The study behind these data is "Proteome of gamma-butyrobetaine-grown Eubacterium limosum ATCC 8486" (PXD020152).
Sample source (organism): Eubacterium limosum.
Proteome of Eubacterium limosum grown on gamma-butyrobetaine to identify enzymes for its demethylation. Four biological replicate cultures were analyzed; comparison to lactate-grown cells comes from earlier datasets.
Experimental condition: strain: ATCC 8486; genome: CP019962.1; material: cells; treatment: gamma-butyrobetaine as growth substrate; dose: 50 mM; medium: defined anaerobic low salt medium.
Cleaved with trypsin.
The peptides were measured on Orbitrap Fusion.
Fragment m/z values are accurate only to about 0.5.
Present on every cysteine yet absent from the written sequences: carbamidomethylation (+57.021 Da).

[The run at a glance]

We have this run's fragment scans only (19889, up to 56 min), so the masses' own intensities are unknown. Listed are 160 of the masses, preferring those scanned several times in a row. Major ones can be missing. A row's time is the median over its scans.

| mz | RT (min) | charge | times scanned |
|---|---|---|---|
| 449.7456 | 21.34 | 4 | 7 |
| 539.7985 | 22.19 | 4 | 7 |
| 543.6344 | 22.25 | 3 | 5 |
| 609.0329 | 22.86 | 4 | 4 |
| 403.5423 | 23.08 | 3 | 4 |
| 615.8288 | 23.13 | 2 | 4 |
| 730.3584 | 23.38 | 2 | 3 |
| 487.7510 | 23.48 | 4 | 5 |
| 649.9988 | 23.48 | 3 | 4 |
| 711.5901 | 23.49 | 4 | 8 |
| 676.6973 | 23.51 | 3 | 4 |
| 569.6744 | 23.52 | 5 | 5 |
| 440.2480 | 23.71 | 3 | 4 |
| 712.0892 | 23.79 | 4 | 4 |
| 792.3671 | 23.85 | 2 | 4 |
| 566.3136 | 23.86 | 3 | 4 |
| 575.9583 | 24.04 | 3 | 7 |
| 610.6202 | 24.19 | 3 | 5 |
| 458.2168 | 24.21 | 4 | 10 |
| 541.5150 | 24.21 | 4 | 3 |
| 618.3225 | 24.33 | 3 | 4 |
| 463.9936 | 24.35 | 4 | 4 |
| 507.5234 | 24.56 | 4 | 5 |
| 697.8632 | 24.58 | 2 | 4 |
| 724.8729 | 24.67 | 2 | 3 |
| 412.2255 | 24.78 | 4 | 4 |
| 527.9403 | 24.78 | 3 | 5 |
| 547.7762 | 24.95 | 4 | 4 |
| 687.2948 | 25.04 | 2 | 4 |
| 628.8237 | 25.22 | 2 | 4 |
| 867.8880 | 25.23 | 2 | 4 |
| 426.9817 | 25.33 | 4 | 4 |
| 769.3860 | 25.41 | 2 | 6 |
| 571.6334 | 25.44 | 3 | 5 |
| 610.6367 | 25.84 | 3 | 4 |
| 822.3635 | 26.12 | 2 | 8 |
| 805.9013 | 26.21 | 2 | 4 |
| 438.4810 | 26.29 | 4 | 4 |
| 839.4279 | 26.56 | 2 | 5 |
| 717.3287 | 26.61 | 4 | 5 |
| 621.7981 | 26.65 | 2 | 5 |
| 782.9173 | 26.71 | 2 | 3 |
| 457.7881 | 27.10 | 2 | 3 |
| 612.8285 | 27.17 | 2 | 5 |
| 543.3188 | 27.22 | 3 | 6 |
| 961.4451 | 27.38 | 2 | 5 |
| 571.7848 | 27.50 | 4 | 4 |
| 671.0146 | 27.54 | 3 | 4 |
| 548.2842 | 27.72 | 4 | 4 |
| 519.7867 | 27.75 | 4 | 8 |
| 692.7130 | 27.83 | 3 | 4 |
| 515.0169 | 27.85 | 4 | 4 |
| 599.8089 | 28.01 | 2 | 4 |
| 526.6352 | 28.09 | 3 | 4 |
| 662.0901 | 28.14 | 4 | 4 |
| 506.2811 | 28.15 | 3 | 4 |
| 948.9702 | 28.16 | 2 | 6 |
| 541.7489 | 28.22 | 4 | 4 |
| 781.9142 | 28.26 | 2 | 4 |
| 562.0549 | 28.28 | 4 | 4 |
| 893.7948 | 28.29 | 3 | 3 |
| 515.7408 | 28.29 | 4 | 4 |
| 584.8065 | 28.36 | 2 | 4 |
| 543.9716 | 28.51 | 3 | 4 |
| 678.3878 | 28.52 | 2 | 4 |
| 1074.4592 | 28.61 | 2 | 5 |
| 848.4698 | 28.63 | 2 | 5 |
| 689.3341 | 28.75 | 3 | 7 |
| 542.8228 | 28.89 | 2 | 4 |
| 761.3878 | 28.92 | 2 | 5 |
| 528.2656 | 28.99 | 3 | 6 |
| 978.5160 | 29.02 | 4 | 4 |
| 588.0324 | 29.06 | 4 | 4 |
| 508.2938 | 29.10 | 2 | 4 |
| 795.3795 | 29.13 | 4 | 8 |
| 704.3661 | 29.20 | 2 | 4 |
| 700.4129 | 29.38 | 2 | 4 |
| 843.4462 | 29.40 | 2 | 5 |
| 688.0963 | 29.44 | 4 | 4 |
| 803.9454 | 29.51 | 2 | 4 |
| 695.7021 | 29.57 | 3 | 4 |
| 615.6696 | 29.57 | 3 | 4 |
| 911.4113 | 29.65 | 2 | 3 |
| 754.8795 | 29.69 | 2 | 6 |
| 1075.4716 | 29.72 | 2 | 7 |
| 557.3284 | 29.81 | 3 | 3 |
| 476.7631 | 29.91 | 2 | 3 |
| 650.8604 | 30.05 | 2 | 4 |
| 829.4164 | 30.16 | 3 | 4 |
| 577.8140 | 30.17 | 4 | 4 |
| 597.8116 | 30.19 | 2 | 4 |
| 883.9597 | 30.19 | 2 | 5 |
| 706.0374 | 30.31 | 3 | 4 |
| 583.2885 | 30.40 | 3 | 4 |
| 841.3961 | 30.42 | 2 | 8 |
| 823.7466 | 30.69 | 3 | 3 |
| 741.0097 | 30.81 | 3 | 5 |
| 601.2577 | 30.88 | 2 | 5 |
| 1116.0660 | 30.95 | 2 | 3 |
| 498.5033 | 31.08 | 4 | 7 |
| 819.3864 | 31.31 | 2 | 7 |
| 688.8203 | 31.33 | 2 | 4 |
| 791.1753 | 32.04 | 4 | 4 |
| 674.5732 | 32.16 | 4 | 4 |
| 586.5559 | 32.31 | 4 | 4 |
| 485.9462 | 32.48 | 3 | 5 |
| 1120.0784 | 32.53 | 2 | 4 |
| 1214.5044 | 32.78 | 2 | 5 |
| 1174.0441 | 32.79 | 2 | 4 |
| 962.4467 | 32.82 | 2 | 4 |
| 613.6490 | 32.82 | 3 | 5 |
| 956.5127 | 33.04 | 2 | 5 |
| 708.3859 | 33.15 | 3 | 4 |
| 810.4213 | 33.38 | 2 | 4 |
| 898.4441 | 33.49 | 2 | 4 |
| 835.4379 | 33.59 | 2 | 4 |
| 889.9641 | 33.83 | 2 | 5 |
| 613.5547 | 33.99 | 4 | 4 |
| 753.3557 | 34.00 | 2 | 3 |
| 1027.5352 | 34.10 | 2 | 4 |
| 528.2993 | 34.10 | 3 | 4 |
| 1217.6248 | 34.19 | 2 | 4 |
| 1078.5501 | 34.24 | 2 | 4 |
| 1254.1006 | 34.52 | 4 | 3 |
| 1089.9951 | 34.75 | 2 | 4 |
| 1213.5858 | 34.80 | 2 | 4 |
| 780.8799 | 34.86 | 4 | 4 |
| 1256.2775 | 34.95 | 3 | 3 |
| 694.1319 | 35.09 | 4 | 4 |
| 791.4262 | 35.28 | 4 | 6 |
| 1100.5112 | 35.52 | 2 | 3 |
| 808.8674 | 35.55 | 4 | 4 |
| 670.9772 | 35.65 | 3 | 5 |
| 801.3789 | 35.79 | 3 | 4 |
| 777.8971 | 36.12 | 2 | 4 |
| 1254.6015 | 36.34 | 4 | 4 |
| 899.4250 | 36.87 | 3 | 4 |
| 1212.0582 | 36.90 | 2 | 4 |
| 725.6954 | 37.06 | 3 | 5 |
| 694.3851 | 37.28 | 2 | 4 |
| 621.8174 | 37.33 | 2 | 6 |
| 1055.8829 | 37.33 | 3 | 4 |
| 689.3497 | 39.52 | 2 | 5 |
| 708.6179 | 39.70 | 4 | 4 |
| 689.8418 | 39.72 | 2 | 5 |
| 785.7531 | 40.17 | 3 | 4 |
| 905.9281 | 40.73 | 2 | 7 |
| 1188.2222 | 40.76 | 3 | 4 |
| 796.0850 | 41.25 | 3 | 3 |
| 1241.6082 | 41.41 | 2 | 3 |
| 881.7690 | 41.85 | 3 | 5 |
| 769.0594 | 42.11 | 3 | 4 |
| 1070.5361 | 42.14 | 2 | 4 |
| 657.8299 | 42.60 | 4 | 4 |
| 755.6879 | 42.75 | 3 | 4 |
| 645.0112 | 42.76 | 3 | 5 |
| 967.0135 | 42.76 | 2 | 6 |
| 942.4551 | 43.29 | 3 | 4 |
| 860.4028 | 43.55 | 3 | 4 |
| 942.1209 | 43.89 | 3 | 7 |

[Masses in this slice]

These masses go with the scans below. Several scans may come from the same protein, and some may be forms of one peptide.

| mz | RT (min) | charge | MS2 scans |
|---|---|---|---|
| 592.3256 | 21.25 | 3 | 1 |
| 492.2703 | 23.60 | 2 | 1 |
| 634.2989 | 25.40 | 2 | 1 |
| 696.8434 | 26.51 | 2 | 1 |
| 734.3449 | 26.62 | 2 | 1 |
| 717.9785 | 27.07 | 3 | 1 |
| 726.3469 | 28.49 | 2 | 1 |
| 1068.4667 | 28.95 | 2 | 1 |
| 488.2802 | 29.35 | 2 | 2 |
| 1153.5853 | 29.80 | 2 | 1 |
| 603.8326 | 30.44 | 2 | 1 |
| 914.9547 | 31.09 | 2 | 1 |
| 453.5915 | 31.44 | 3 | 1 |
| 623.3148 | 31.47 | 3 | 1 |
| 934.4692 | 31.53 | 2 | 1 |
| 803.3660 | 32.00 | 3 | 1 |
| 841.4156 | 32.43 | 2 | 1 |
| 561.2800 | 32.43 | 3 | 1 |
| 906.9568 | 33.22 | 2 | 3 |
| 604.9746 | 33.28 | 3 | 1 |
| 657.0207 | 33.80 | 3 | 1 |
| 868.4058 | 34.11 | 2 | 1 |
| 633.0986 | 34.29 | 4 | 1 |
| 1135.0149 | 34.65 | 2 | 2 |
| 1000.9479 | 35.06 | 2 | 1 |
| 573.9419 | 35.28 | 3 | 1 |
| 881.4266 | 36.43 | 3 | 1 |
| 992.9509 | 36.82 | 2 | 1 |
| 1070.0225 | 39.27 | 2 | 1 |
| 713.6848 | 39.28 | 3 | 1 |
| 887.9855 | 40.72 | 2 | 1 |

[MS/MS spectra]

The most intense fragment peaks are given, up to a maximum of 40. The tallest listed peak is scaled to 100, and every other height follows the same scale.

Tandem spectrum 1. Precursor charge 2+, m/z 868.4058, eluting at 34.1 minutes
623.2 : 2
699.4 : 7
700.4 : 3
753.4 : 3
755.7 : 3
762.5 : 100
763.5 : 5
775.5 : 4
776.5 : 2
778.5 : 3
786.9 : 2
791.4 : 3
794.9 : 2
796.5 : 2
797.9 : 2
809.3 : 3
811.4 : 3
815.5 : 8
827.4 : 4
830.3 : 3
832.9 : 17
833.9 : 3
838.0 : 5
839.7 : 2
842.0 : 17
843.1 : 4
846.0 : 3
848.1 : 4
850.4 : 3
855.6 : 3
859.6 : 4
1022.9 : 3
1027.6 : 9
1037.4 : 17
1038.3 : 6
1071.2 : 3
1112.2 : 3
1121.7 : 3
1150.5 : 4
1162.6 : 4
Fragment matches:
623.2 → y5
809.3 → y7
1037.4 → y9
1150.5 → y10
762.5 → y13 2+
699.4 → b6
796.5 → b7
791.4 → y7-H2O
778.5 → b7-H2O
700.4 → b6 isotope
1038.3 → y9 isotope
Assignment: VIPFELPMGEGEDM[Oxidation]R 85%
Protein: Elongation factor G (fusA, A0AAC9QUZ2)

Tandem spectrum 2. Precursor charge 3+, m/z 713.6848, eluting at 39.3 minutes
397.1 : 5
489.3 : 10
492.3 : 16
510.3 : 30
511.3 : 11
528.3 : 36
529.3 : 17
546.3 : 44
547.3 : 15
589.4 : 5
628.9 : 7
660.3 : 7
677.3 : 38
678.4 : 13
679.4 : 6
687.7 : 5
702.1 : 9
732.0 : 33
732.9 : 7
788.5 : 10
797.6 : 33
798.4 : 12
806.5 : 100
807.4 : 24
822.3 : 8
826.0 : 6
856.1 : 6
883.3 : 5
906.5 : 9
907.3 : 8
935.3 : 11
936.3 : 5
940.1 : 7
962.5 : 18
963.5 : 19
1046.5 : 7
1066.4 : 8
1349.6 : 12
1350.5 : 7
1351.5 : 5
Fragment matches:
489.3 → y4
546.3 → y5
677.3 → y6
962.5 → y9
628.9 → y11 2+
806.5 → y14 2+
856.1 → y15 2+
906.5 → y16 2+
528.3 → b5
1046.5 → b9
589.4 → b10 2+
1349.6 → b12
732.0 → b13 2+
797.6 → b14 2+
826.0 → b15 2+
940.1 → b17 2+
660.3 → y6-NH3
510.3 → b5-H2O
788.5 → b14-H2O 2+
511.3 → b5-H2O isotope
678.4 → y6 isotope
1350.5 → b12 isotope
Assignment: LTITVPEEYMGDIMGDLNK 99%
Protein: Elongation factor G (fusA, A0AAC9QUZ2)

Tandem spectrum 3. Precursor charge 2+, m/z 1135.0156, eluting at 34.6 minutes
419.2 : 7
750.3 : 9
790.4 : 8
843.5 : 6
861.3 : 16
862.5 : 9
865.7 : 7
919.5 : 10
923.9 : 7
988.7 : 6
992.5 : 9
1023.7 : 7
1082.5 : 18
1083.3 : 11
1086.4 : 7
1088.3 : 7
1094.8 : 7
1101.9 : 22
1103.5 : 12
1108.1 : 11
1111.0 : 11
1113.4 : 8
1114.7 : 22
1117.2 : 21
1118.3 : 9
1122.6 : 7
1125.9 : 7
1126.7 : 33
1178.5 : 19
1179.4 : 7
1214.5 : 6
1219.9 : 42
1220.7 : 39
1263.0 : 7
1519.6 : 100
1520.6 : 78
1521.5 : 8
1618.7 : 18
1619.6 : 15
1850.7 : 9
Fragment matches:
419.2 → y3
790.4 → y6
919.5 → y7
1178.5 → y9
1519.6 → y12
1618.7 → y13
923.9 → y15 2+
750.3 → b6
861.3 → b14 2+
1850.7 → b15
1125.9 → parent-H2O 2+
1179.4 → y9 isotope
1520.6 → y12 isotope
1619.6 → y13 isotope
Assignment: CFDVEVPEDMKEELEPFR 90%
Protein: Elongation factor G (fusA, A0AAC9QUZ2)

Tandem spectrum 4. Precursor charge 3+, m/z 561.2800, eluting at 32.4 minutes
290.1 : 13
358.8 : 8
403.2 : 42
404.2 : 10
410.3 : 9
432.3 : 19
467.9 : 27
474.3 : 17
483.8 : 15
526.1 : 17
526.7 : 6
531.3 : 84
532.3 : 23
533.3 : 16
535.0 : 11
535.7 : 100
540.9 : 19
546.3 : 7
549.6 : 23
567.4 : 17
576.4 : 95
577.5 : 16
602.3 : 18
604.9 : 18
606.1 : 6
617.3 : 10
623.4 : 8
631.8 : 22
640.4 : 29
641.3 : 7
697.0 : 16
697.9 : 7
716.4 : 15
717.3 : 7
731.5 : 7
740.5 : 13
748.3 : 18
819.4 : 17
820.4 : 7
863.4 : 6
Fragment matches:
290.1 → y2
403.2 → y3
474.3 → y4
531.3 → y5
602.3 → y6
716.4 → y7
358.8 → y7 2+
863.4 → y8
432.3 → y8 2+
467.9 → y9 2+
740.5 → y14 2+
546.3 → b5
617.3 → b6
748.3 → b7
819.4 → b8
410.3 → b8 2+
483.8 → b9 2+
540.9 → b10 2+
576.4 → b11 2+
604.9 → b12 2+
640.4 → b13 2+
697.0 → b14 2+
731.5 → y14-H2O 2+
567.4 → b11-H2O 2+
404.2 → y3 isotope
532.3 → y5 isotope
717.3 → y7 isotope
820.4 → b8 isotope
Assignment: TTLTEAMAFNAGAIDR 99%
Protein: Elongation factor G (fusA, A0AAC9QUZ2)

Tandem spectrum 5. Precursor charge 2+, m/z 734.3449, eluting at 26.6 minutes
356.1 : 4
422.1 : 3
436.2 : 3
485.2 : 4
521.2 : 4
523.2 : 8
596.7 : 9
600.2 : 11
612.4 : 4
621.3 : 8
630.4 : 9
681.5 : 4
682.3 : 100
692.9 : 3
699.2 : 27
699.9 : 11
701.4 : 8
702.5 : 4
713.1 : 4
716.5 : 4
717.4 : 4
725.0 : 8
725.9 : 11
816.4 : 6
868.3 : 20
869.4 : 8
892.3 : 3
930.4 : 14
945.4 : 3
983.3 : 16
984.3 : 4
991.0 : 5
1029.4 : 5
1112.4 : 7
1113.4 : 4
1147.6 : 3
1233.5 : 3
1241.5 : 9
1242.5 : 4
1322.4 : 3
Fragment matches:
436.2 → y3
523.2 → y4
868.3 → y7
983.3 → y8
1112.4 → y9
1241.5 → y10
621.3 → y10 2+
356.1 → b3
485.2 → b4
600.2 → b5
945.4 → b8
869.4 → y7 isotope
984.3 → y8 isotope
1113.4 → y9 isotope
1242.5 → y10 isotope
Assignment: LIEEDPTM[Oxidation]SFNR 99%
Protein: Elongation factor G (fusA, A0AAC9QUZ2)

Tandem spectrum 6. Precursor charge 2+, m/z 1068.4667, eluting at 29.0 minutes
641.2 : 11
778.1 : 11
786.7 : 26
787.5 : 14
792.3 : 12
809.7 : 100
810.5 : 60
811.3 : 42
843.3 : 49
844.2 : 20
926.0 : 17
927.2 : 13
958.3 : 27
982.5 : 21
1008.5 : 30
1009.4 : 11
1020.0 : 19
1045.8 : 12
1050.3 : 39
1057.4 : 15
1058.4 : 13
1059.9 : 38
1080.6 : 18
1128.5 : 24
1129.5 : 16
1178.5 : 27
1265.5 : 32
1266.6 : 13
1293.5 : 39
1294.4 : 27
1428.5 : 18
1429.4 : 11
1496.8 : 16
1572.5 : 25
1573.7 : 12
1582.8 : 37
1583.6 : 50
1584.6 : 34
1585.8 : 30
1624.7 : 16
Fragment matches:
641.2 → y5
843.3 → y7
958.3 → y8
1057.4 → y9
1128.5 → y10
1265.5 → y11
1428.5 → y12
1572.5 → y14
786.7 → y14 2+
926.0 → y16 2+
982.5 → y17 2+
1008.5 → b9
1178.5 → b11
1293.5 → b12
1624.7 → b15
1059.9 → parent-H2O 2+
844.2 → y7 isotope
1009.4 → b9 isotope
1129.5 → y10 isotope
1266.6 → y11 isotope
1294.4 → b12 isotope
1429.4 → y12 isotope
1573.7 → y14 isotope
Assignment: ATLYDGSYHAVDSDEMSFK 99%
Protein: Elongation factor G (fusA, A0AAC9QUZ2)

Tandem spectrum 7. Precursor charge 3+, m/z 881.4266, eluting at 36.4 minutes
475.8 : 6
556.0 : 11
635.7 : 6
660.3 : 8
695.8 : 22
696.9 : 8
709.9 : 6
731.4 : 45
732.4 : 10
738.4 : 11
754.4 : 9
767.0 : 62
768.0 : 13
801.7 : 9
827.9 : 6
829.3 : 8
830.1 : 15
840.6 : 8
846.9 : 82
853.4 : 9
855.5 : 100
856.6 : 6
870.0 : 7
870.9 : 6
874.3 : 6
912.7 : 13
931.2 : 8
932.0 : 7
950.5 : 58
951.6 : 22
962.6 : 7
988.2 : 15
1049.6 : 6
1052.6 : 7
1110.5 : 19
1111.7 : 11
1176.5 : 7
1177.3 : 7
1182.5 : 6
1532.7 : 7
Fragment matches:
754.4 → y8
853.4 → y9
950.5 → y10
475.8 → y10 2+
1110.5 → y11
556.0 → y11 2+
660.3 → b10 2+
695.8 → b11 2+
731.4 → b12 2+
1532.7 → b13
767.0 → b13 2+
846.9 → b14 2+
951.6 → y10 isotope
1111.7 → y11 isotope
Assignment: VYYCDNFEEVAAACPVPLVIAGGK 60%
Protein: Autoinducer 2 aldolase (B2M23_12995, A0AAC9QUV0), if the peptide is right

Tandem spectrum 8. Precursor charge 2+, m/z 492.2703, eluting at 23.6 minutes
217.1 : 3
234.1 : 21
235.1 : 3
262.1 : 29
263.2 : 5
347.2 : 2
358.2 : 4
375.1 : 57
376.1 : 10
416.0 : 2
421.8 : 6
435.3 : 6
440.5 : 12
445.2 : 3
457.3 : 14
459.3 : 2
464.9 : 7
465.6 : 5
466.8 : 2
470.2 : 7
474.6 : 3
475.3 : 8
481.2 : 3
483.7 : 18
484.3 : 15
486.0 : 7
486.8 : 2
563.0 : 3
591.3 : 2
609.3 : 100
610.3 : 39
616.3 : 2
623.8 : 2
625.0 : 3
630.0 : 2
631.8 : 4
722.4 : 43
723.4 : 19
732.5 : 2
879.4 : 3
Fragment matches:
609.3 → y5
722.4 → y6
435.3 → y7 2+
262.1 → b2
234.1 → a2
347.2 → a3
375.1 → y3 or b3
610.3 → y5 isotope
723.4 → y6 isotope
Assignment: NFIPHVEK 98%
Protein: Elongation factor G (fusA, A0AAC9QUZ2)

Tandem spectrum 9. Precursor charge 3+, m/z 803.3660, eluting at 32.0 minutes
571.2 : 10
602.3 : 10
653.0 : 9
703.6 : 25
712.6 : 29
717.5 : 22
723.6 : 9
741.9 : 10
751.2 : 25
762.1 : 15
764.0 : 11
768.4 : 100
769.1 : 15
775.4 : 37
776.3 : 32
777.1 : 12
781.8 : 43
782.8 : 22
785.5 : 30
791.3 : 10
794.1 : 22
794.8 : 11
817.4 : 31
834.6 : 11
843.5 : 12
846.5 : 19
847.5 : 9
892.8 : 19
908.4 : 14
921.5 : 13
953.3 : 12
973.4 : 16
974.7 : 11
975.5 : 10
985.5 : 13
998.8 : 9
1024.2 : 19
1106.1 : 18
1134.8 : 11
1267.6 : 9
Fragment matches:
775.4 → y7
846.5 → y8
1267.6 → y11
712.6 → y12 2+
762.1 → y13 2+
843.5 → y14 2+
908.4 → y15 2+
973.4 → y16 2+
985.5 → b8
571.2 → b9 2+
653.0 → b10 2+
717.5 → b11 2+
781.8 → b12 2+
817.4 → b13 2+
847.5 → y8 isotope
Assignment: GEFEMEYVRYEEAPAMISEK 99%
Protein: Elongation factor G (fusA, A0AAC9QUZ2)

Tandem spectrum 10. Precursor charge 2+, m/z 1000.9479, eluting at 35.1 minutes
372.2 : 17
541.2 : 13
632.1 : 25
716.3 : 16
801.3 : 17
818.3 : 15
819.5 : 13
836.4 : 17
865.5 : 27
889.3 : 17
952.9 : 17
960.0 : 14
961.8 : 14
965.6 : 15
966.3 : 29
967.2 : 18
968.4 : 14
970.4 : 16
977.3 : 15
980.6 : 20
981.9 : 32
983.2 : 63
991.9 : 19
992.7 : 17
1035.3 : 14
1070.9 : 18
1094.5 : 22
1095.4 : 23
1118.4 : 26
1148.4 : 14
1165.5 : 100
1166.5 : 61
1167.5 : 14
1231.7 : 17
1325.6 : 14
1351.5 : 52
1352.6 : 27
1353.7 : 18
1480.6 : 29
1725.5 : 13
Fragment matches:
865.5 → y7
966.3 → y8
1094.5 → y9
1165.5 → y10
1351.5 → y12
1480.6 → y13
836.4 → b7
1035.3 → b9
1725.5 → b15
1148.4 → y10-NH3
372.2 → b3-H2O
632.1 → b5-H2O
818.3 → b7-H2O
889.3 → b8-H2O
1118.4 → b10-H2O
991.9 → parent-H2O 2+
967.2 → y8 isotope
1166.5 → y10 isotope
Assignment: EM[Oxidation]IMESVAQTSEELMEK 85%; else EMIM[Oxidation]ESVAQTSEELMEK 15%
Protein: Elongation factor G (fusA, A0AAC9QUZ2)

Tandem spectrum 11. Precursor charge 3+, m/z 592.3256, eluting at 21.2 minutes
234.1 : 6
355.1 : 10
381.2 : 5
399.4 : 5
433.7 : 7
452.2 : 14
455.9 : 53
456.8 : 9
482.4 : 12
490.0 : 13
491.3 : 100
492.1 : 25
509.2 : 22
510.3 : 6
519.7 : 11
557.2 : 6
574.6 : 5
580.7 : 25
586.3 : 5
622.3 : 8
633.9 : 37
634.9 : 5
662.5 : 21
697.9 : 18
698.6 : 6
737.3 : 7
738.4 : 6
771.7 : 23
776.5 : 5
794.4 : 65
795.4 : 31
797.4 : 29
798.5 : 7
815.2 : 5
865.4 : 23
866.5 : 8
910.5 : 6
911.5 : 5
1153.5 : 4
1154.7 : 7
Fragment matches:
234.1 → y2
381.2 → y3
452.2 → y4
509.2 → y5
622.3 → y6
737.3 → y7
794.4 → y8
865.4 → y9
433.7 → y9 2+
490.0 → y10 2+
797.4 → b7
910.5 → b8
455.9 → b8 2+
491.3 → b9 2+
519.7 → b10 2+
1153.5 → b11
633.9 → b12 2+
662.5 → b13 2+
697.9 → b14 2+
771.7 → b15 2+
482.4 → b9-H2O 2+
586.3 → parent-H2O 3+
510.3 → y5 isotope
795.4 → y8 isotope
798.5 → b7 isotope
866.5 → y9 isotope
Assignment: QIEIEALLAGDIGAFSK 99%
Protein: Elongation factor G (fusA, A0AAC9QUZ2)

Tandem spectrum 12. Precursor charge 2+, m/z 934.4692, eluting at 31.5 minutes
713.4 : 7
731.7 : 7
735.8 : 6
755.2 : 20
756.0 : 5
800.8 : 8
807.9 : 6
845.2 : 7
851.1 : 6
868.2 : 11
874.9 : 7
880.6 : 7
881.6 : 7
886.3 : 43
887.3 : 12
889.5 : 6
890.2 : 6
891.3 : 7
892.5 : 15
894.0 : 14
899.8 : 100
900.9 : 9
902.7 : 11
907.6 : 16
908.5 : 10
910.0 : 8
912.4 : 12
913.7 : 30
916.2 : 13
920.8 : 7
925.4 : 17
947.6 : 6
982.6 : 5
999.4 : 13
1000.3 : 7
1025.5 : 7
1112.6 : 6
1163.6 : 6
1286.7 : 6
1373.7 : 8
Fragment matches:
886.3 → y8
999.4 → y9
1112.6 → y10
1286.7 → y12
1373.7 → y13
925.4 → parent-H2O 2+
887.3 → y8 isotope
1000.3 → y9 isotope
Assignment: M[Oxidation]FSISSSIIPVEYGGHK 90%
Protein: Elongation factor G (fusA, A0AAC9QUZ2)

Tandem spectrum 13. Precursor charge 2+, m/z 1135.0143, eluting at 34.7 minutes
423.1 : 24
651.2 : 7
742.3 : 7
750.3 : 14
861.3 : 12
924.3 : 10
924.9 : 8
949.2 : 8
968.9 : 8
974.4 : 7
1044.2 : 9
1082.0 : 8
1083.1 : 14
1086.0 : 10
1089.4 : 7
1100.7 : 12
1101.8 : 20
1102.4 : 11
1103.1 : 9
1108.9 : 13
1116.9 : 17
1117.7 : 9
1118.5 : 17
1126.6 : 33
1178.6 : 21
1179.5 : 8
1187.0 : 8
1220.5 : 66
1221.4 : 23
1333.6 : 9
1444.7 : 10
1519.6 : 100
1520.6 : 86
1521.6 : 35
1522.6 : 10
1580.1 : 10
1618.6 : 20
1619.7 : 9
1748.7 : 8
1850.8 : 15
Same precursor as scan 3 and at about the same time. The peaks in common include scan 3's b6, b14 2+, b15, y9, y12, y13 and y15 2+.
Fragment matches:
1178.6 → y9
1519.6 → y12
1618.6 → y13
924.3 → y15 2+
423.1 → b3
651.2 → b5
750.3 → b6
861.3 → b14 2+
1850.8 → b15
974.4 → b16 2+
1333.6 → b11-NH3
1179.5 → y9 isotope
1520.6 → y12 isotope
1619.7 → y13 isotope
Assignment: CFDVEVPEDMKEELEPFR 90%
Protein: Elongation factor G (fusA, A0AAC9QUZ2)

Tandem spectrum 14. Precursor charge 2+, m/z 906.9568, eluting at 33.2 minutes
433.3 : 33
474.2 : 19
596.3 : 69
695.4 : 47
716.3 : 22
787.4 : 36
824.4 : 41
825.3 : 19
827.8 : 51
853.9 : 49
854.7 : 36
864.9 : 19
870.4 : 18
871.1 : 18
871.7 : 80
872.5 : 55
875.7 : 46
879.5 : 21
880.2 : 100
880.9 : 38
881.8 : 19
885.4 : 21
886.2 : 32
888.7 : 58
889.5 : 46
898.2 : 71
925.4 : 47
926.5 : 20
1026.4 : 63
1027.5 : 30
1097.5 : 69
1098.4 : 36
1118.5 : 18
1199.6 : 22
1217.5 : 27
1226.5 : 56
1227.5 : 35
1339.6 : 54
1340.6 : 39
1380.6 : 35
Fragment matches:
433.3 → y4
596.3 → y5
695.4 → y6
824.4 → y7
925.4 → y8
1026.4 → y9
1097.5 → y10
1226.5 → y11
1339.6 → y12
474.2 → b5
716.3 → b7
787.4 → b8
1118.5 → b11
1217.5 → b12
1380.6 → b13
870.4 → b9-H2O
1199.6 → b12-H2O
898.2 → parent-H2O 2+
825.3 → y7 isotope
926.5 → y8 isotope
1027.5 → y9 isotope
1098.4 → y10 isotope
1227.5 → y11 isotope
1340.6 → y12 isotope
Assignment: VMSGVLEATTEVYNATK 99%
Protein: Elongation factor G (fusA, A0AAC9QUZ2)

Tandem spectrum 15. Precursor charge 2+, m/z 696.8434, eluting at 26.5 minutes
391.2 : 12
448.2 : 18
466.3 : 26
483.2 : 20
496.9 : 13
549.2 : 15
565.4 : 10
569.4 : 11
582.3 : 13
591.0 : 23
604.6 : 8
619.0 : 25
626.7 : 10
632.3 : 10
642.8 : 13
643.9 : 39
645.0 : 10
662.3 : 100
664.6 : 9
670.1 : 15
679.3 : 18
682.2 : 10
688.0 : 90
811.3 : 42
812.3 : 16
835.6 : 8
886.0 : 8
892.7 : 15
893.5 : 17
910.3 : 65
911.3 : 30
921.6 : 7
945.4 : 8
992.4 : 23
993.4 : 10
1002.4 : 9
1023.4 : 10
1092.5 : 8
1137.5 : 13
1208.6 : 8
Fragment matches:
391.2 → y3
448.2 → y4
549.2 → y5
811.3 → y7
910.3 → y8
1023.4 → y9
1137.5 → y10
569.4 → y10 2+
619.0 → y11 2+
483.2 → b5
582.3 → b6
945.4 → b9
1002.4 → b10
466.3 → b5-NH3
565.4 → b6-NH3
679.3 → y6-NH3 or b7-H2O
688.0 → parent-H2O 2+
812.3 → y7 isotope
911.3 → y8 isotope
Assignment: GVVNIVDM[Oxidation]TGSER 99%
Protein: Elongation factor G (fusA, A0AAC9QUZ2)

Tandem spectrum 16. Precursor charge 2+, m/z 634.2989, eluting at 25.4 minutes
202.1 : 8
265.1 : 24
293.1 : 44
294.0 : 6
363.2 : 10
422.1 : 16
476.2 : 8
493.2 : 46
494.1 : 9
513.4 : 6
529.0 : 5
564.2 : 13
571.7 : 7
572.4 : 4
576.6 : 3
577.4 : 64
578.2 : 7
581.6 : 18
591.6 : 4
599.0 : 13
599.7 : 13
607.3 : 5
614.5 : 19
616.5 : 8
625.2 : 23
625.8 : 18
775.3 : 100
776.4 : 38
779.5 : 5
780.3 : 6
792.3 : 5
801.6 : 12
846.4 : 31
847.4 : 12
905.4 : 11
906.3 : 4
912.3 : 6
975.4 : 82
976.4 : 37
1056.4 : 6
Fragment matches:
363.2 → y3
476.2 → y4
607.3 → y5
775.3 → y7
846.4 → y8
975.4 → y9
293.1 → b2
422.1 → b3
493.2 → b4
792.3 → b7
905.4 → b8
265.1 → a2
625.2 → parent-H2O 2+
494.1 → b4 isotope
776.4 → y7 isotope
847.4 → y8 isotope
906.3 → b8 isotope
976.4 → y9 isotope
Assignment: YEEAPAMISEK 99%
Protein: Elongation factor G (fusA, A0AAC9QUZ2)

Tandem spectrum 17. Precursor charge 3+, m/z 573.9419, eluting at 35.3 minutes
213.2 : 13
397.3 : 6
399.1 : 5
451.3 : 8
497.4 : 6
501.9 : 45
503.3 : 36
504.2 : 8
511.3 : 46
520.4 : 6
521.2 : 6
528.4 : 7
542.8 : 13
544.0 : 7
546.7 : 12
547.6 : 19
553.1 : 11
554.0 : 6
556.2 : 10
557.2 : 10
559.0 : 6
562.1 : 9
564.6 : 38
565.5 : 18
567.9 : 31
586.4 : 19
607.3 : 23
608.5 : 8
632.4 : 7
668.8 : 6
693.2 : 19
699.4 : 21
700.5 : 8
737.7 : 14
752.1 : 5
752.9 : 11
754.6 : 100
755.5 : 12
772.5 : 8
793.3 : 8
Against scan 1, the neutral mass is about 15.99 Da lighter. Recurring here: that scan's b6. Shifted by that mass, divided by the ion's charge: that scan's y5 to 607.3, y7 to 793.3, y13 2+ to 754.6.
Fragment matches:
607.3 → y5
793.3 → y7
397.3 → y7 2+
511.3 → y9 2+
632.4 → y11 2+
754.6 → y13 2+
213.2 → b2
586.4 → b5
699.4 → b6
608.5 → y5 isotope
700.5 → b6 isotope
Assignment: VIPFELPMGEGEDMR 90%
Protein: Elongation factor G (fusA, A0AAC9QUZ2)

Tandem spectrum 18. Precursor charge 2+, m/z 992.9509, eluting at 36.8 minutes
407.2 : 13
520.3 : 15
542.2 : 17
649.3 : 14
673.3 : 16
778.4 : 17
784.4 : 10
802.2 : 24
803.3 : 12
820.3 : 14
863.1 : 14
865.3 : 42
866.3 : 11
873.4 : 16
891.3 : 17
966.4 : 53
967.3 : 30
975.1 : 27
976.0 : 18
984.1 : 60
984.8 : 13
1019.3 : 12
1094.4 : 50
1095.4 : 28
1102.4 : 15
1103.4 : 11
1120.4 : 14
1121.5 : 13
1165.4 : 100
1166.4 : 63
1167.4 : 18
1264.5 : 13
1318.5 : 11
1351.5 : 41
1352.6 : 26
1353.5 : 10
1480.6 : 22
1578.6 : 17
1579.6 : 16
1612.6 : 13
Relative to scan 10, the neutral mass is about 15.99 Da lighter. The peaks in common include that scan's y7, y8, y9, y10, y12 and y13. Shifted by that mass: that scan's b7 to 820.3, b9 to 1019.3.
Fragment matches:
407.2 → y3
520.3 → y4
649.3 → y5
778.4 → y6
865.3 → y7
966.4 → y8
1094.4 → y9
1165.4 → y10
1264.5 → y11
1351.5 → y12
1480.6 → y13
863.1 → y15 2+
820.3 → b7
891.3 → b8
1019.3 → b9
1120.4 → b10
1578.6 → b14
802.2 → b7-H2O
873.4 → b8-H2O
1102.4 → b10-H2O
1318.5 → b12-H2O
984.1 → parent-H2O 2+
803.3 → b7-H2O isotope
866.3 → y7 isotope
967.3 → y8 isotope
1095.4 → y9 isotope
1166.4 → y10 isotope
1352.6 → y12 isotope
1579.6 → b14 isotope
Assignment: EMIMESVAQTSEELMEK 99%
Protein: Elongation factor G (fusA, A0AAC9QUZ2)

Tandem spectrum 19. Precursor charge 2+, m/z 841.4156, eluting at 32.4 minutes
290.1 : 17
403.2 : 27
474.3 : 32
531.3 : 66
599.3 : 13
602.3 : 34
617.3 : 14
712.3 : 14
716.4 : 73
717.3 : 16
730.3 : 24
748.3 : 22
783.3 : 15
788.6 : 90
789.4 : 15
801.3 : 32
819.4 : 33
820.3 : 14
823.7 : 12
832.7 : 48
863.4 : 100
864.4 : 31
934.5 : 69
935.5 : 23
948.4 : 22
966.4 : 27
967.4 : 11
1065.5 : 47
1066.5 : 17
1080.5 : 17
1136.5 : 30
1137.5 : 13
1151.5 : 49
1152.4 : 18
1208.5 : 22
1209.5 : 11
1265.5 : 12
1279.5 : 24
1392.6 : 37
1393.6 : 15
Same neutral mass as scan 4, in a different charge state and at about the same time. Shared peaks include that scan's b8, y2, y3, y4, y5, y6, y7 and y8.
Fragment matches:
290.1 → y2
403.2 → y3
474.3 → y4
531.3 → y5
602.3 → y6
716.4 → y7
863.4 → y8
934.5 → y9
1065.5 → y10
1136.5 → y11
1265.5 → y12
617.3 → b6
748.3 → b7
819.4 → b8
966.4 → b9
1080.5 → b10
1151.5 → b11
1208.5 → b12
1279.5 → b13
1392.6 → b14
599.3 → b6-H2O
730.3 → b7-H2O
801.3 → b8-H2O
948.4 → b9-H2O
832.7 → parent-H2O 2+
717.3 → y7 isotope
820.3 → b8 isotope
864.4 → y8 isotope
935.5 → y9 isotope
967.4 → b9 isotope
1066.5 → y10 isotope
1137.5 → y11 isotope
1152.4 → b11 isotope
1209.5 → b12 isotope
1393.6 → b14 isotope
Assignment: TTLTEAMAFNAGAIDR 99%
Protein: Elongation factor G (fusA, A0AAC9QUZ2)

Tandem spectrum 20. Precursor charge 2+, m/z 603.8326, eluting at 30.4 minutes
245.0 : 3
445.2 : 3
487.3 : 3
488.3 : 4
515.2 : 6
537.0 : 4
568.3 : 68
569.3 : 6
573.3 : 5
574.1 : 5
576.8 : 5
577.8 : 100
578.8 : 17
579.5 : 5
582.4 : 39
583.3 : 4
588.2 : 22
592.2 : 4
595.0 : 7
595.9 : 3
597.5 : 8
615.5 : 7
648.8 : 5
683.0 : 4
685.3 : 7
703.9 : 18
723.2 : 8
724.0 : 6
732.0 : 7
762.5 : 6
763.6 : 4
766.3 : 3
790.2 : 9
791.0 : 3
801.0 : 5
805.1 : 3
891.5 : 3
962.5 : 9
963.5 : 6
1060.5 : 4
Fragment matches:
487.3 → y4
615.5 → y6
762.5 → y7
891.5 → y8
962.5 → y9
245.0 → b2
445.2 → b4
592.2 → b5
1060.5 → b10
595.0 → parent-H2O 2+
763.6 → y7 isotope
963.5 → y9 isotope
Assignment: MLAEFGAQIVK 90%
Protein: Autoinducer 2 aldolase (B2M23_12995, A0AAC9QUV0)

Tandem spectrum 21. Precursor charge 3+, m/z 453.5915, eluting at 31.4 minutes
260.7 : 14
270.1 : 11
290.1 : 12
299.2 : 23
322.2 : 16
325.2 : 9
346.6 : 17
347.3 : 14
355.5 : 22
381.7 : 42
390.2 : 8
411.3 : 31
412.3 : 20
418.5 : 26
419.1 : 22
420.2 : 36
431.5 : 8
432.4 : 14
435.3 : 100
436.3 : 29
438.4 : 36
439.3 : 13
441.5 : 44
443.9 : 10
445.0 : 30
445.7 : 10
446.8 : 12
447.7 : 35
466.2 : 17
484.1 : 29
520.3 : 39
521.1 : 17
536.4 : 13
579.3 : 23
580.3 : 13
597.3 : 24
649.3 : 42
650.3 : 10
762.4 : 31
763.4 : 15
Fragment matches:
520.3 → y4
260.7 → y4 2+
649.3 → y5
325.2 → y5 2+
762.4 → y6
381.7 → y6 2+
438.4 → y7 2+
536.4 → y9 2+
484.1 → b5
597.3 → b6
299.2 → b6 2+
420.2 → b8 2+
270.1 → b3-H2O
466.2 → b5-H2O
290.1 → b6-H2O 2+
411.3 → b8-H2O 2+
447.7 → parent-H2O 3+
521.1 → y4 isotope
650.3 → y5 isotope
763.4 → y6 isotope
Assignment: EASPVLLEPIYK 99%
Protein: Elongation factor G (fusA, A0AAC9QUZ2)

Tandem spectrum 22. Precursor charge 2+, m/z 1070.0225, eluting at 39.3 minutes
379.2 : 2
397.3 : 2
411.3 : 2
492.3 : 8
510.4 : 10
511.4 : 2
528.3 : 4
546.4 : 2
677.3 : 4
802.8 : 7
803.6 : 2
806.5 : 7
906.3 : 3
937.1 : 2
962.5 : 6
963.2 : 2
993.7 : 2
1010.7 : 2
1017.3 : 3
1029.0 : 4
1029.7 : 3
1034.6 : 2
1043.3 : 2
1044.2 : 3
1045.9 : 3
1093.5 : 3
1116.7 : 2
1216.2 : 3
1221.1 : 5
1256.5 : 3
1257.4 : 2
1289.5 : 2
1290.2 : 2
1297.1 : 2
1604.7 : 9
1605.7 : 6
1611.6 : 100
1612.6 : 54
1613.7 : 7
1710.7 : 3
The same neutral mass as scan 2, in a different charge state and at about the same time. The peaks in common include that scan's b5, y5, y6, y9, y14 2+ and y16 2+.
Fragment matches:
546.4 → y5
677.3 → y6
962.5 → y9
1093.5 → y10
1256.5 → y11
1611.6 → y14
806.5 → y14 2+
1710.7 → y15
906.3 → y16 2+
963.2 → y17 2+
528.3 → b5
411.3 → b4-H2O
510.4 → b5-H2O
511.4 → b5-H2O isotope
1257.4 → y11 isotope
1612.6 → y14 isotope
Assignment: LTITVPEEYMGDIMGDLNK 99%
Protein: Elongation factor G (fusA, A0AAC9QUZ2)

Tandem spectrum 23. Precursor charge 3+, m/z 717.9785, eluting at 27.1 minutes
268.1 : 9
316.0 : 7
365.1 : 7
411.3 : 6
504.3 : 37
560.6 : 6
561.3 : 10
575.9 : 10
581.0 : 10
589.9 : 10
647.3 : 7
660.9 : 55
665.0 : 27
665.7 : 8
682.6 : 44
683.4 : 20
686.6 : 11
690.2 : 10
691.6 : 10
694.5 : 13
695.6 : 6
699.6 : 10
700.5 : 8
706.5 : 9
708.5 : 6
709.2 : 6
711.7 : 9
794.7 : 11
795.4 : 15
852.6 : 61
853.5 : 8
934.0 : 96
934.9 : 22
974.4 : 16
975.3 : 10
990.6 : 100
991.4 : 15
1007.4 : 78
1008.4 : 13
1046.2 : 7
Relative to scan 6, this peptide measures about 15.99 Da heavier. Moved by the same mass, divided by the ion's charge: scan 6's y8 to 974.4, y14 2+ to 794.7, y16 2+ to 934.0, y17 2+ to 990.6.
Fragment matches:
974.4 → y8
794.7 → y14 2+
852.6 → y15 2+
934.0 → y16 2+
990.6 → y17 2+
660.9 → y17 3+
694.5 → y18 3+
708.5 → b7
589.9 → b11 2+
647.3 → b12 2+
268.1 → b3-H2O
581.0 → b11-H2O 2+
975.3 → y8 isotope
Assignment: ATLYDGSYHAVDSDEM[Oxidation]SFK 90%
Protein: Elongation factor G (fusA, A0AAC9QUZ2)

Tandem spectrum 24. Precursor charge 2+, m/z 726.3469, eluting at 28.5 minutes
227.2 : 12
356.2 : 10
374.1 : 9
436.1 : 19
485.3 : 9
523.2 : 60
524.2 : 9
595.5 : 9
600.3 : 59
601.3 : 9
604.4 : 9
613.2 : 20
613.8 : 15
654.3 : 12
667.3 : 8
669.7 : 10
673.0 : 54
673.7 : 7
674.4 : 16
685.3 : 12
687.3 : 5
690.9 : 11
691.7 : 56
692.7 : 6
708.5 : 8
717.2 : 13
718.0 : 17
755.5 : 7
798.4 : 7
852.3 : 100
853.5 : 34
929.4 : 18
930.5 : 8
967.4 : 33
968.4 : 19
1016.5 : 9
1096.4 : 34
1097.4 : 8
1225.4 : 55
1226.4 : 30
Against scan 5, the neutral mass is about 16.00 Da lighter. Recurring here: scan 5's b3, b4, b5, y3 and y4. Moved by the same mass: scan 5's b8 to 929.4, y7 to 852.3, y8 to 967.4, y9 to 1096.4, y10 to 1225.4.
Fragment matches:
436.1 → y3
523.2 → y4
654.3 → y5
755.5 → y6
852.3 → y7
967.4 → y8
1096.4 → y9
1225.4 → y10
613.2 → y10 2+
669.7 → y11 2+
227.2 → b2
356.2 → b3
485.3 → b4
600.3 → b5
798.4 → b7
929.4 → b8
1016.5 → b9
604.4 → y10-H2O 2+
717.2 → parent-H2O 2+
524.2 → y4 isotope
601.3 → b5 isotope
853.5 → y7 isotope
930.5 → b8 isotope
968.4 → y8 isotope
1097.4 → y9 isotope
1226.4 → y10 isotope
Assignment: LIEEDPTMSFNR 99%
Protein: Elongation factor G (fusA, A0AAC9QUZ2)

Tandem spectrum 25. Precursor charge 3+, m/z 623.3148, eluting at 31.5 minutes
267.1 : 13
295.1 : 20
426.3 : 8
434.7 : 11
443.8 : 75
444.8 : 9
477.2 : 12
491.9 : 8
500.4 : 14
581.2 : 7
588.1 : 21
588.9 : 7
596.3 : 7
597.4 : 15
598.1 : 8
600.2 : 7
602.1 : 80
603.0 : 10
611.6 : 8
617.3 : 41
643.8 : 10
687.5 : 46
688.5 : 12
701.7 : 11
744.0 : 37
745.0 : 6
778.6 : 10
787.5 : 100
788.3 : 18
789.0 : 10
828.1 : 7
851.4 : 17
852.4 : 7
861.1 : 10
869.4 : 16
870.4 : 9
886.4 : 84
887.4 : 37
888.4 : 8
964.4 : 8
Fragment matches:
886.4 → y8
443.8 → y8 2+
500.4 → y9 2+
600.2 → y11 2+
643.8 → y12 2+
687.5 → y13 2+
744.0 → y14 2+
787.5 → y15 2+
861.1 → y16 2+
295.1 → b2
869.4 → b8
778.6 → y15-H2O 2+
477.2 → b4-H2O
851.4 → b8-H2O
426.3 → b8-H2O 2+
964.4 → b9-H2O
267.1 → a2 or y2-NH3
617.3 → parent-H2O 3+
852.4 → b8-H2O isotope
870.4 → b8 isotope
887.4 → y8 isotope
Assignment: M[Oxidation]FSISSSIIPVEYGGHK 99%
Protein: Elongation factor G (fusA, A0AAC9QUZ2)

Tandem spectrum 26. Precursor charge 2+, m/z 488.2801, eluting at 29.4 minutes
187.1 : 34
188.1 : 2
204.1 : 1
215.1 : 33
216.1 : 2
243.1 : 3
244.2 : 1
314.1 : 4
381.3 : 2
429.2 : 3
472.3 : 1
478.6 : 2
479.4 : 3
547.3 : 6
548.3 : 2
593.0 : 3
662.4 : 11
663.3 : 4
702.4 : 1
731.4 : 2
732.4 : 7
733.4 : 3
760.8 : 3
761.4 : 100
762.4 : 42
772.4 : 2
Fragment matches:
204.1 → y2
547.3 → y5
662.4 → y6
761.4 → y7
215.1 → b2
314.1 → b3
429.2 → b4
187.1 → a2
479.4 → parent-H2O 2+
548.3 → y5 isotope
663.3 → y6 isotope
762.4 → y7 isotope
Assignment: TIVDPFVGK 99%
Protein: Elongation factor G (fusA, A0AAC9QUZ2)

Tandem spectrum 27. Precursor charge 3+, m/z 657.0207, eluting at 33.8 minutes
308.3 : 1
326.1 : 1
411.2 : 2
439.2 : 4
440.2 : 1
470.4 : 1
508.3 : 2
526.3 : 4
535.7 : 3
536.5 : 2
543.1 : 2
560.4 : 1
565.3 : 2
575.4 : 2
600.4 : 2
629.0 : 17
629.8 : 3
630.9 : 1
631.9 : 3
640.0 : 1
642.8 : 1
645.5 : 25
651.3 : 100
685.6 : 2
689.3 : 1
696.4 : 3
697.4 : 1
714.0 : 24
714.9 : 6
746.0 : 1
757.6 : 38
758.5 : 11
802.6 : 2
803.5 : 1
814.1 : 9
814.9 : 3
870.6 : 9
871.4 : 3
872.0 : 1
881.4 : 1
Fragment matches:
535.7 → y9 2+
629.0 → y11 2+
714.0 → y13 2+
757.6 → y14 2+
814.1 → y15 2+
870.6 → y16 2+
526.3 → b5-NH3
631.9 → b12-H2O 2+
651.3 → parent-H2O 3+
Assignment: QTLLSGLGEMHLEVISNK 99%
Protein: Elongation factor G (fusA, A0AAC9QUZ2)

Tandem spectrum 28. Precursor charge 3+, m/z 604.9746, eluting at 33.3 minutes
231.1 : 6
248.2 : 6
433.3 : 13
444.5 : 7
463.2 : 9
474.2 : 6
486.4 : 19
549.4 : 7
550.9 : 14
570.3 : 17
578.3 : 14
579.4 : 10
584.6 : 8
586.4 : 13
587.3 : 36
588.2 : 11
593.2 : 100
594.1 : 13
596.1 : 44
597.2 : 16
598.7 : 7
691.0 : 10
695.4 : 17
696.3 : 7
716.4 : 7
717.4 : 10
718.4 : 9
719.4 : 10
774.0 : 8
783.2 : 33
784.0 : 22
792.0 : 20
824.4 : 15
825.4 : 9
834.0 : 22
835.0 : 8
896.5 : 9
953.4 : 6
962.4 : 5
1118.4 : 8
The same neutral mass as scan 14, in a different charge state and at about the same time. The peaks in common include that scan's b5, b7, b11, y4, y5, y6 and y7.
Fragment matches:
248.2 → y2
433.3 → y4
596.1 → y5
695.4 → y6
824.4 → y7
463.2 → y8 2+
549.4 → y10 2+
792.0 → y15 2+
474.2 → b5
587.3 → b6
716.4 → b7
1118.4 → b11
691.0 → b13 2+
834.0 → b16 2+
578.3 → y5-H2O
570.3 → b6-NH3
486.4 → b10-H2O 2+
550.9 → b11-H2O 2+
783.2 → b15 2+ or y15-H2O 2+
588.2 → b6 isotope
597.2 → y5 isotope
696.3 → y6 isotope
825.4 → y7 isotope
Assignment: VMSGVLEATTEVYNATK 99%
Protein: Elongation factor G (fusA, A0AAC9QUZ2)

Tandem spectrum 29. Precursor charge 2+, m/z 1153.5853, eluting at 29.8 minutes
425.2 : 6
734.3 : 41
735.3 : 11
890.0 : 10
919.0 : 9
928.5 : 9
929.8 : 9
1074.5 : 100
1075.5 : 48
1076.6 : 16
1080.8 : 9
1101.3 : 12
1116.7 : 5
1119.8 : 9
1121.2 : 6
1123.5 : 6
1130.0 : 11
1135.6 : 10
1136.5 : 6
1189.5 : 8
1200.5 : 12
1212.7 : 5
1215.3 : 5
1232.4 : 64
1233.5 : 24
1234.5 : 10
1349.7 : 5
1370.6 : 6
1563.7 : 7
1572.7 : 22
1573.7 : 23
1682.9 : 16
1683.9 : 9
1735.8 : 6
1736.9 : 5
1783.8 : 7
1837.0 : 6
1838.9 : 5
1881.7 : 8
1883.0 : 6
Fragment matches:
425.2 → y3
734.3 → y6
1074.5 → y9
1189.5 → y10
1349.7 → y11
1563.7 → y13
1735.8 → y15
1837.0 → y16
919.0 → y16 2+
1232.4 → b12
1572.7 → b15
1881.7 → b18
1080.8 → b20 2+
735.3 → y6 isotope
1075.5 → y9 isotope
1233.5 → b12 isotope
1573.7 → b15 isotope
1736.9 → y15 isotope
Assignment: LGVTVTGDTLCDPKDPIVYDK 90%
Protein: Elongation factor G (fusA, A0AAC9QUZ2)

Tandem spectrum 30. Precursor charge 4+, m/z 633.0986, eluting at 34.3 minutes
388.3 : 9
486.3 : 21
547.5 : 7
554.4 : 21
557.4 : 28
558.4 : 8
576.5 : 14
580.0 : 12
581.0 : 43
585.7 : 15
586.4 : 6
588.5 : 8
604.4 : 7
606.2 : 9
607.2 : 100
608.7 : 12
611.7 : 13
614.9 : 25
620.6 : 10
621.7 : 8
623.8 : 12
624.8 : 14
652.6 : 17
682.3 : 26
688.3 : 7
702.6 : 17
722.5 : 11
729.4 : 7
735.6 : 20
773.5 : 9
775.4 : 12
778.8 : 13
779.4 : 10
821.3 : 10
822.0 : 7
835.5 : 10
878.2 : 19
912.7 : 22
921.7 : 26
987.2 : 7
Fragment matches:
486.3 → y4
557.4 → y5
688.3 → y6
775.4 → y7
388.3 → y7 2+
607.2 → y11 2+
702.6 → y18 3+
735.6 → y19 3+
773.5 → y20 3+
821.3 → b14 2+
878.2 → b15 2+
921.7 → b16 2+
614.9 → b16 3+
987.2 → b17 2+
682.3 → b18 3+
912.7 → b16-H2O 2+
558.4 → y5 isotope
Assignment: DPIVYDKIEFPKPVISMAIEPK 99%
Protein: Elongation factor G (fusA, A0AAC9QUZ2)

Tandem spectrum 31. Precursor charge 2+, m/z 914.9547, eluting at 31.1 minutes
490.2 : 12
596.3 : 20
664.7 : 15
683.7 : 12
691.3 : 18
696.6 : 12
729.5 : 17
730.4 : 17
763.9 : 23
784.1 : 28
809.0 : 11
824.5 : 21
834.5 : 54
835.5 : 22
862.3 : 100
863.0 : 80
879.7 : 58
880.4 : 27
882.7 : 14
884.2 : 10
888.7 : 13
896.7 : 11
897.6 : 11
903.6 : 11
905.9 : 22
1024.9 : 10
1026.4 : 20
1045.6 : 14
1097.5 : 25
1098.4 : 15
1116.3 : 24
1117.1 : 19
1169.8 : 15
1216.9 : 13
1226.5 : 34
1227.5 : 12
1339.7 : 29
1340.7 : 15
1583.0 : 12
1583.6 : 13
Relative to scan 28, the neutral mass is about 15.99 Da heavier. Recurring here: scan 28's y5 and y7. Moved by the same mass: that scan's b5 to 490.2.
Fragment matches:
596.3 → y5
824.5 → y7
1026.4 → y9
1097.5 → y10
1226.5 → y11
1339.7 → y12
490.2 → b5
905.9 → parent-H2O 2+
1098.4 → y10 isotope
1227.5 → y11 isotope
1340.7 → y12 isotope
Assignment: VM[Oxidation]SGVLEATTEVYNATK 90%
Protein: Elongation factor G (fusA, A0AAC9QUZ2)

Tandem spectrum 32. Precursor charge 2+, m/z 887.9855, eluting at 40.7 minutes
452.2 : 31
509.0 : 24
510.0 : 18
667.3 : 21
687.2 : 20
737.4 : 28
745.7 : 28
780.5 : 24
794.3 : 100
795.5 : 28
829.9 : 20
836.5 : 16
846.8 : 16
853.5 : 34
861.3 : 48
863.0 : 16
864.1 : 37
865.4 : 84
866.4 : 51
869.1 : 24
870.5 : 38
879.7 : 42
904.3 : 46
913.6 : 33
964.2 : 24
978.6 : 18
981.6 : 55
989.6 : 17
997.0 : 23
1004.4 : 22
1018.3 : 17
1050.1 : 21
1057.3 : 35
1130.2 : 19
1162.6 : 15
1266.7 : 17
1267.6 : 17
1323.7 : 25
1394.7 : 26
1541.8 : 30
Same neutral mass as scan 11, in a different charge state, but 19 min later. Shared peaks include that scan's y4, y7, y8 and y9.
Fragment matches:
452.2 → y4
737.4 → y7
794.3 → y8
865.4 → y9
978.6 → y10
1162.6 → y12
981.6 → b9
1266.7 → b12
1323.7 → b13
1394.7 → b14
1541.8 → b15
667.3 → b6-NH3
780.5 → b7-NH3
795.5 → y8 isotope
866.4 → y9 isotope
1267.6 → b12 isotope
Assignment: QIEIEALLAGDIGAFSK 99%
Protein: Elongation factor G (fusA, A0AAC9QUZ2)

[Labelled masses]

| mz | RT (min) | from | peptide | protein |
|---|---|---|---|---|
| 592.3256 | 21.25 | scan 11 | QIEIEALLAGDIGAFSK | fusA |
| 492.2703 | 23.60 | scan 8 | NFIPHVEK | fusA |
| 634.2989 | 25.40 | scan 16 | YEEAPAMISEK | fusA |
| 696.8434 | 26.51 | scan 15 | GVVNIVDM[Oxidation]TGSER | fusA |
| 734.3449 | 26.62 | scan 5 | LIEEDPTM[Oxidation]SFNR | fusA |
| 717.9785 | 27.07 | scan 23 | ATLYDGSYHAVDSDEM[Oxidation]SFK | fusA |
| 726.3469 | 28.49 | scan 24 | LIEEDPTMSFNR | fusA |
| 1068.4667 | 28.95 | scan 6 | ATLYDGSYHAVDSDEMSFK | fusA |
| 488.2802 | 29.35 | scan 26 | TIVDPFVGK | fusA |
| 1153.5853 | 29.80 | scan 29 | LGVTVTGDTLCDPKDPIVYDK | fusA |
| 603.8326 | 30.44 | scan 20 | MLAEFGAQIVK | Autoinducer 2 aldolase (A0AAC9QUV0) |
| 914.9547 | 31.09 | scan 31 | VM[Oxidation]SGVLEATTEVYNATK | fusA |
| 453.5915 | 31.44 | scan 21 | EASPVLLEPIYK | fusA |
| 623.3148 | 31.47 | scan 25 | M[Oxidation]FSISSSIIPVEYGGHK | fusA |
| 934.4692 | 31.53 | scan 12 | M[Oxidation]FSISSSIIPVEYGGHK | fusA |
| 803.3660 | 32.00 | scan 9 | GEFEMEYVRYEEAPAMISEK | fusA |
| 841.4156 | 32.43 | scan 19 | TTLTEAMAFNAGAIDR | fusA |
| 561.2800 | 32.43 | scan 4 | TTLTEAMAFNAGAIDR | fusA |
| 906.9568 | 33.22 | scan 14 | VMSGVLEATTEVYNATK | fusA |
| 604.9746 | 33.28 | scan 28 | VMSGVLEATTEVYNATK | fusA |
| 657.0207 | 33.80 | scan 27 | QTLLSGLGEMHLEVISNK | fusA |
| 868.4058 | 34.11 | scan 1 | VIPFELPMGEGEDM[Oxidation]R | fusA |
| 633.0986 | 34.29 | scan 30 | DPIVYDKIEFPKPVISMAIEPK | fusA |
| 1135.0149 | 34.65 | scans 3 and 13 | CFDVEVPEDMKEELEPFR | fusA |
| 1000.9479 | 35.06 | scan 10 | EM[Oxidation]IMESVAQTSEELMEK (site uncertain) | fusA |
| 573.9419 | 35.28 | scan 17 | VIPFELPMGEGEDMR | fusA |
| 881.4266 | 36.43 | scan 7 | VYYCDNFEEVAAACPVPLVIAGGK (uncertain) | Autoinducer 2 aldolase (A0AAC9QUV0), if the peptide is right |
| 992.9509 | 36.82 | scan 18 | EMIMESVAQTSEELMEK | fusA |
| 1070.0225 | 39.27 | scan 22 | LTITVPEEYMGDIMGDLNK | fusA |
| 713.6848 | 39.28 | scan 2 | LTITVPEEYMGDIMGDLNK | fusA |
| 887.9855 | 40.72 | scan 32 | QIEIEALLAGDIGAFSK | fusA |

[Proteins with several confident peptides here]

- Scans 1, 2, 3, 4, 5, 6, 8, 9, 10, 11, 12, 13, 14, 15, 16, 17, 18, 19, 21, 22, 23, 24, 25, 26, 27, 28, 29, 30, 31 and 32: 19 peptides of Elongation factor G (fusA, A0AAC9QUZ2). These scans cover residues 23-38, 59-75, 158-185, 190-224, 311-319, 325-341, 358-410, 425-436, 442-459, 532-539, 560-578, 591-621 and 663-682 of its 694 residues.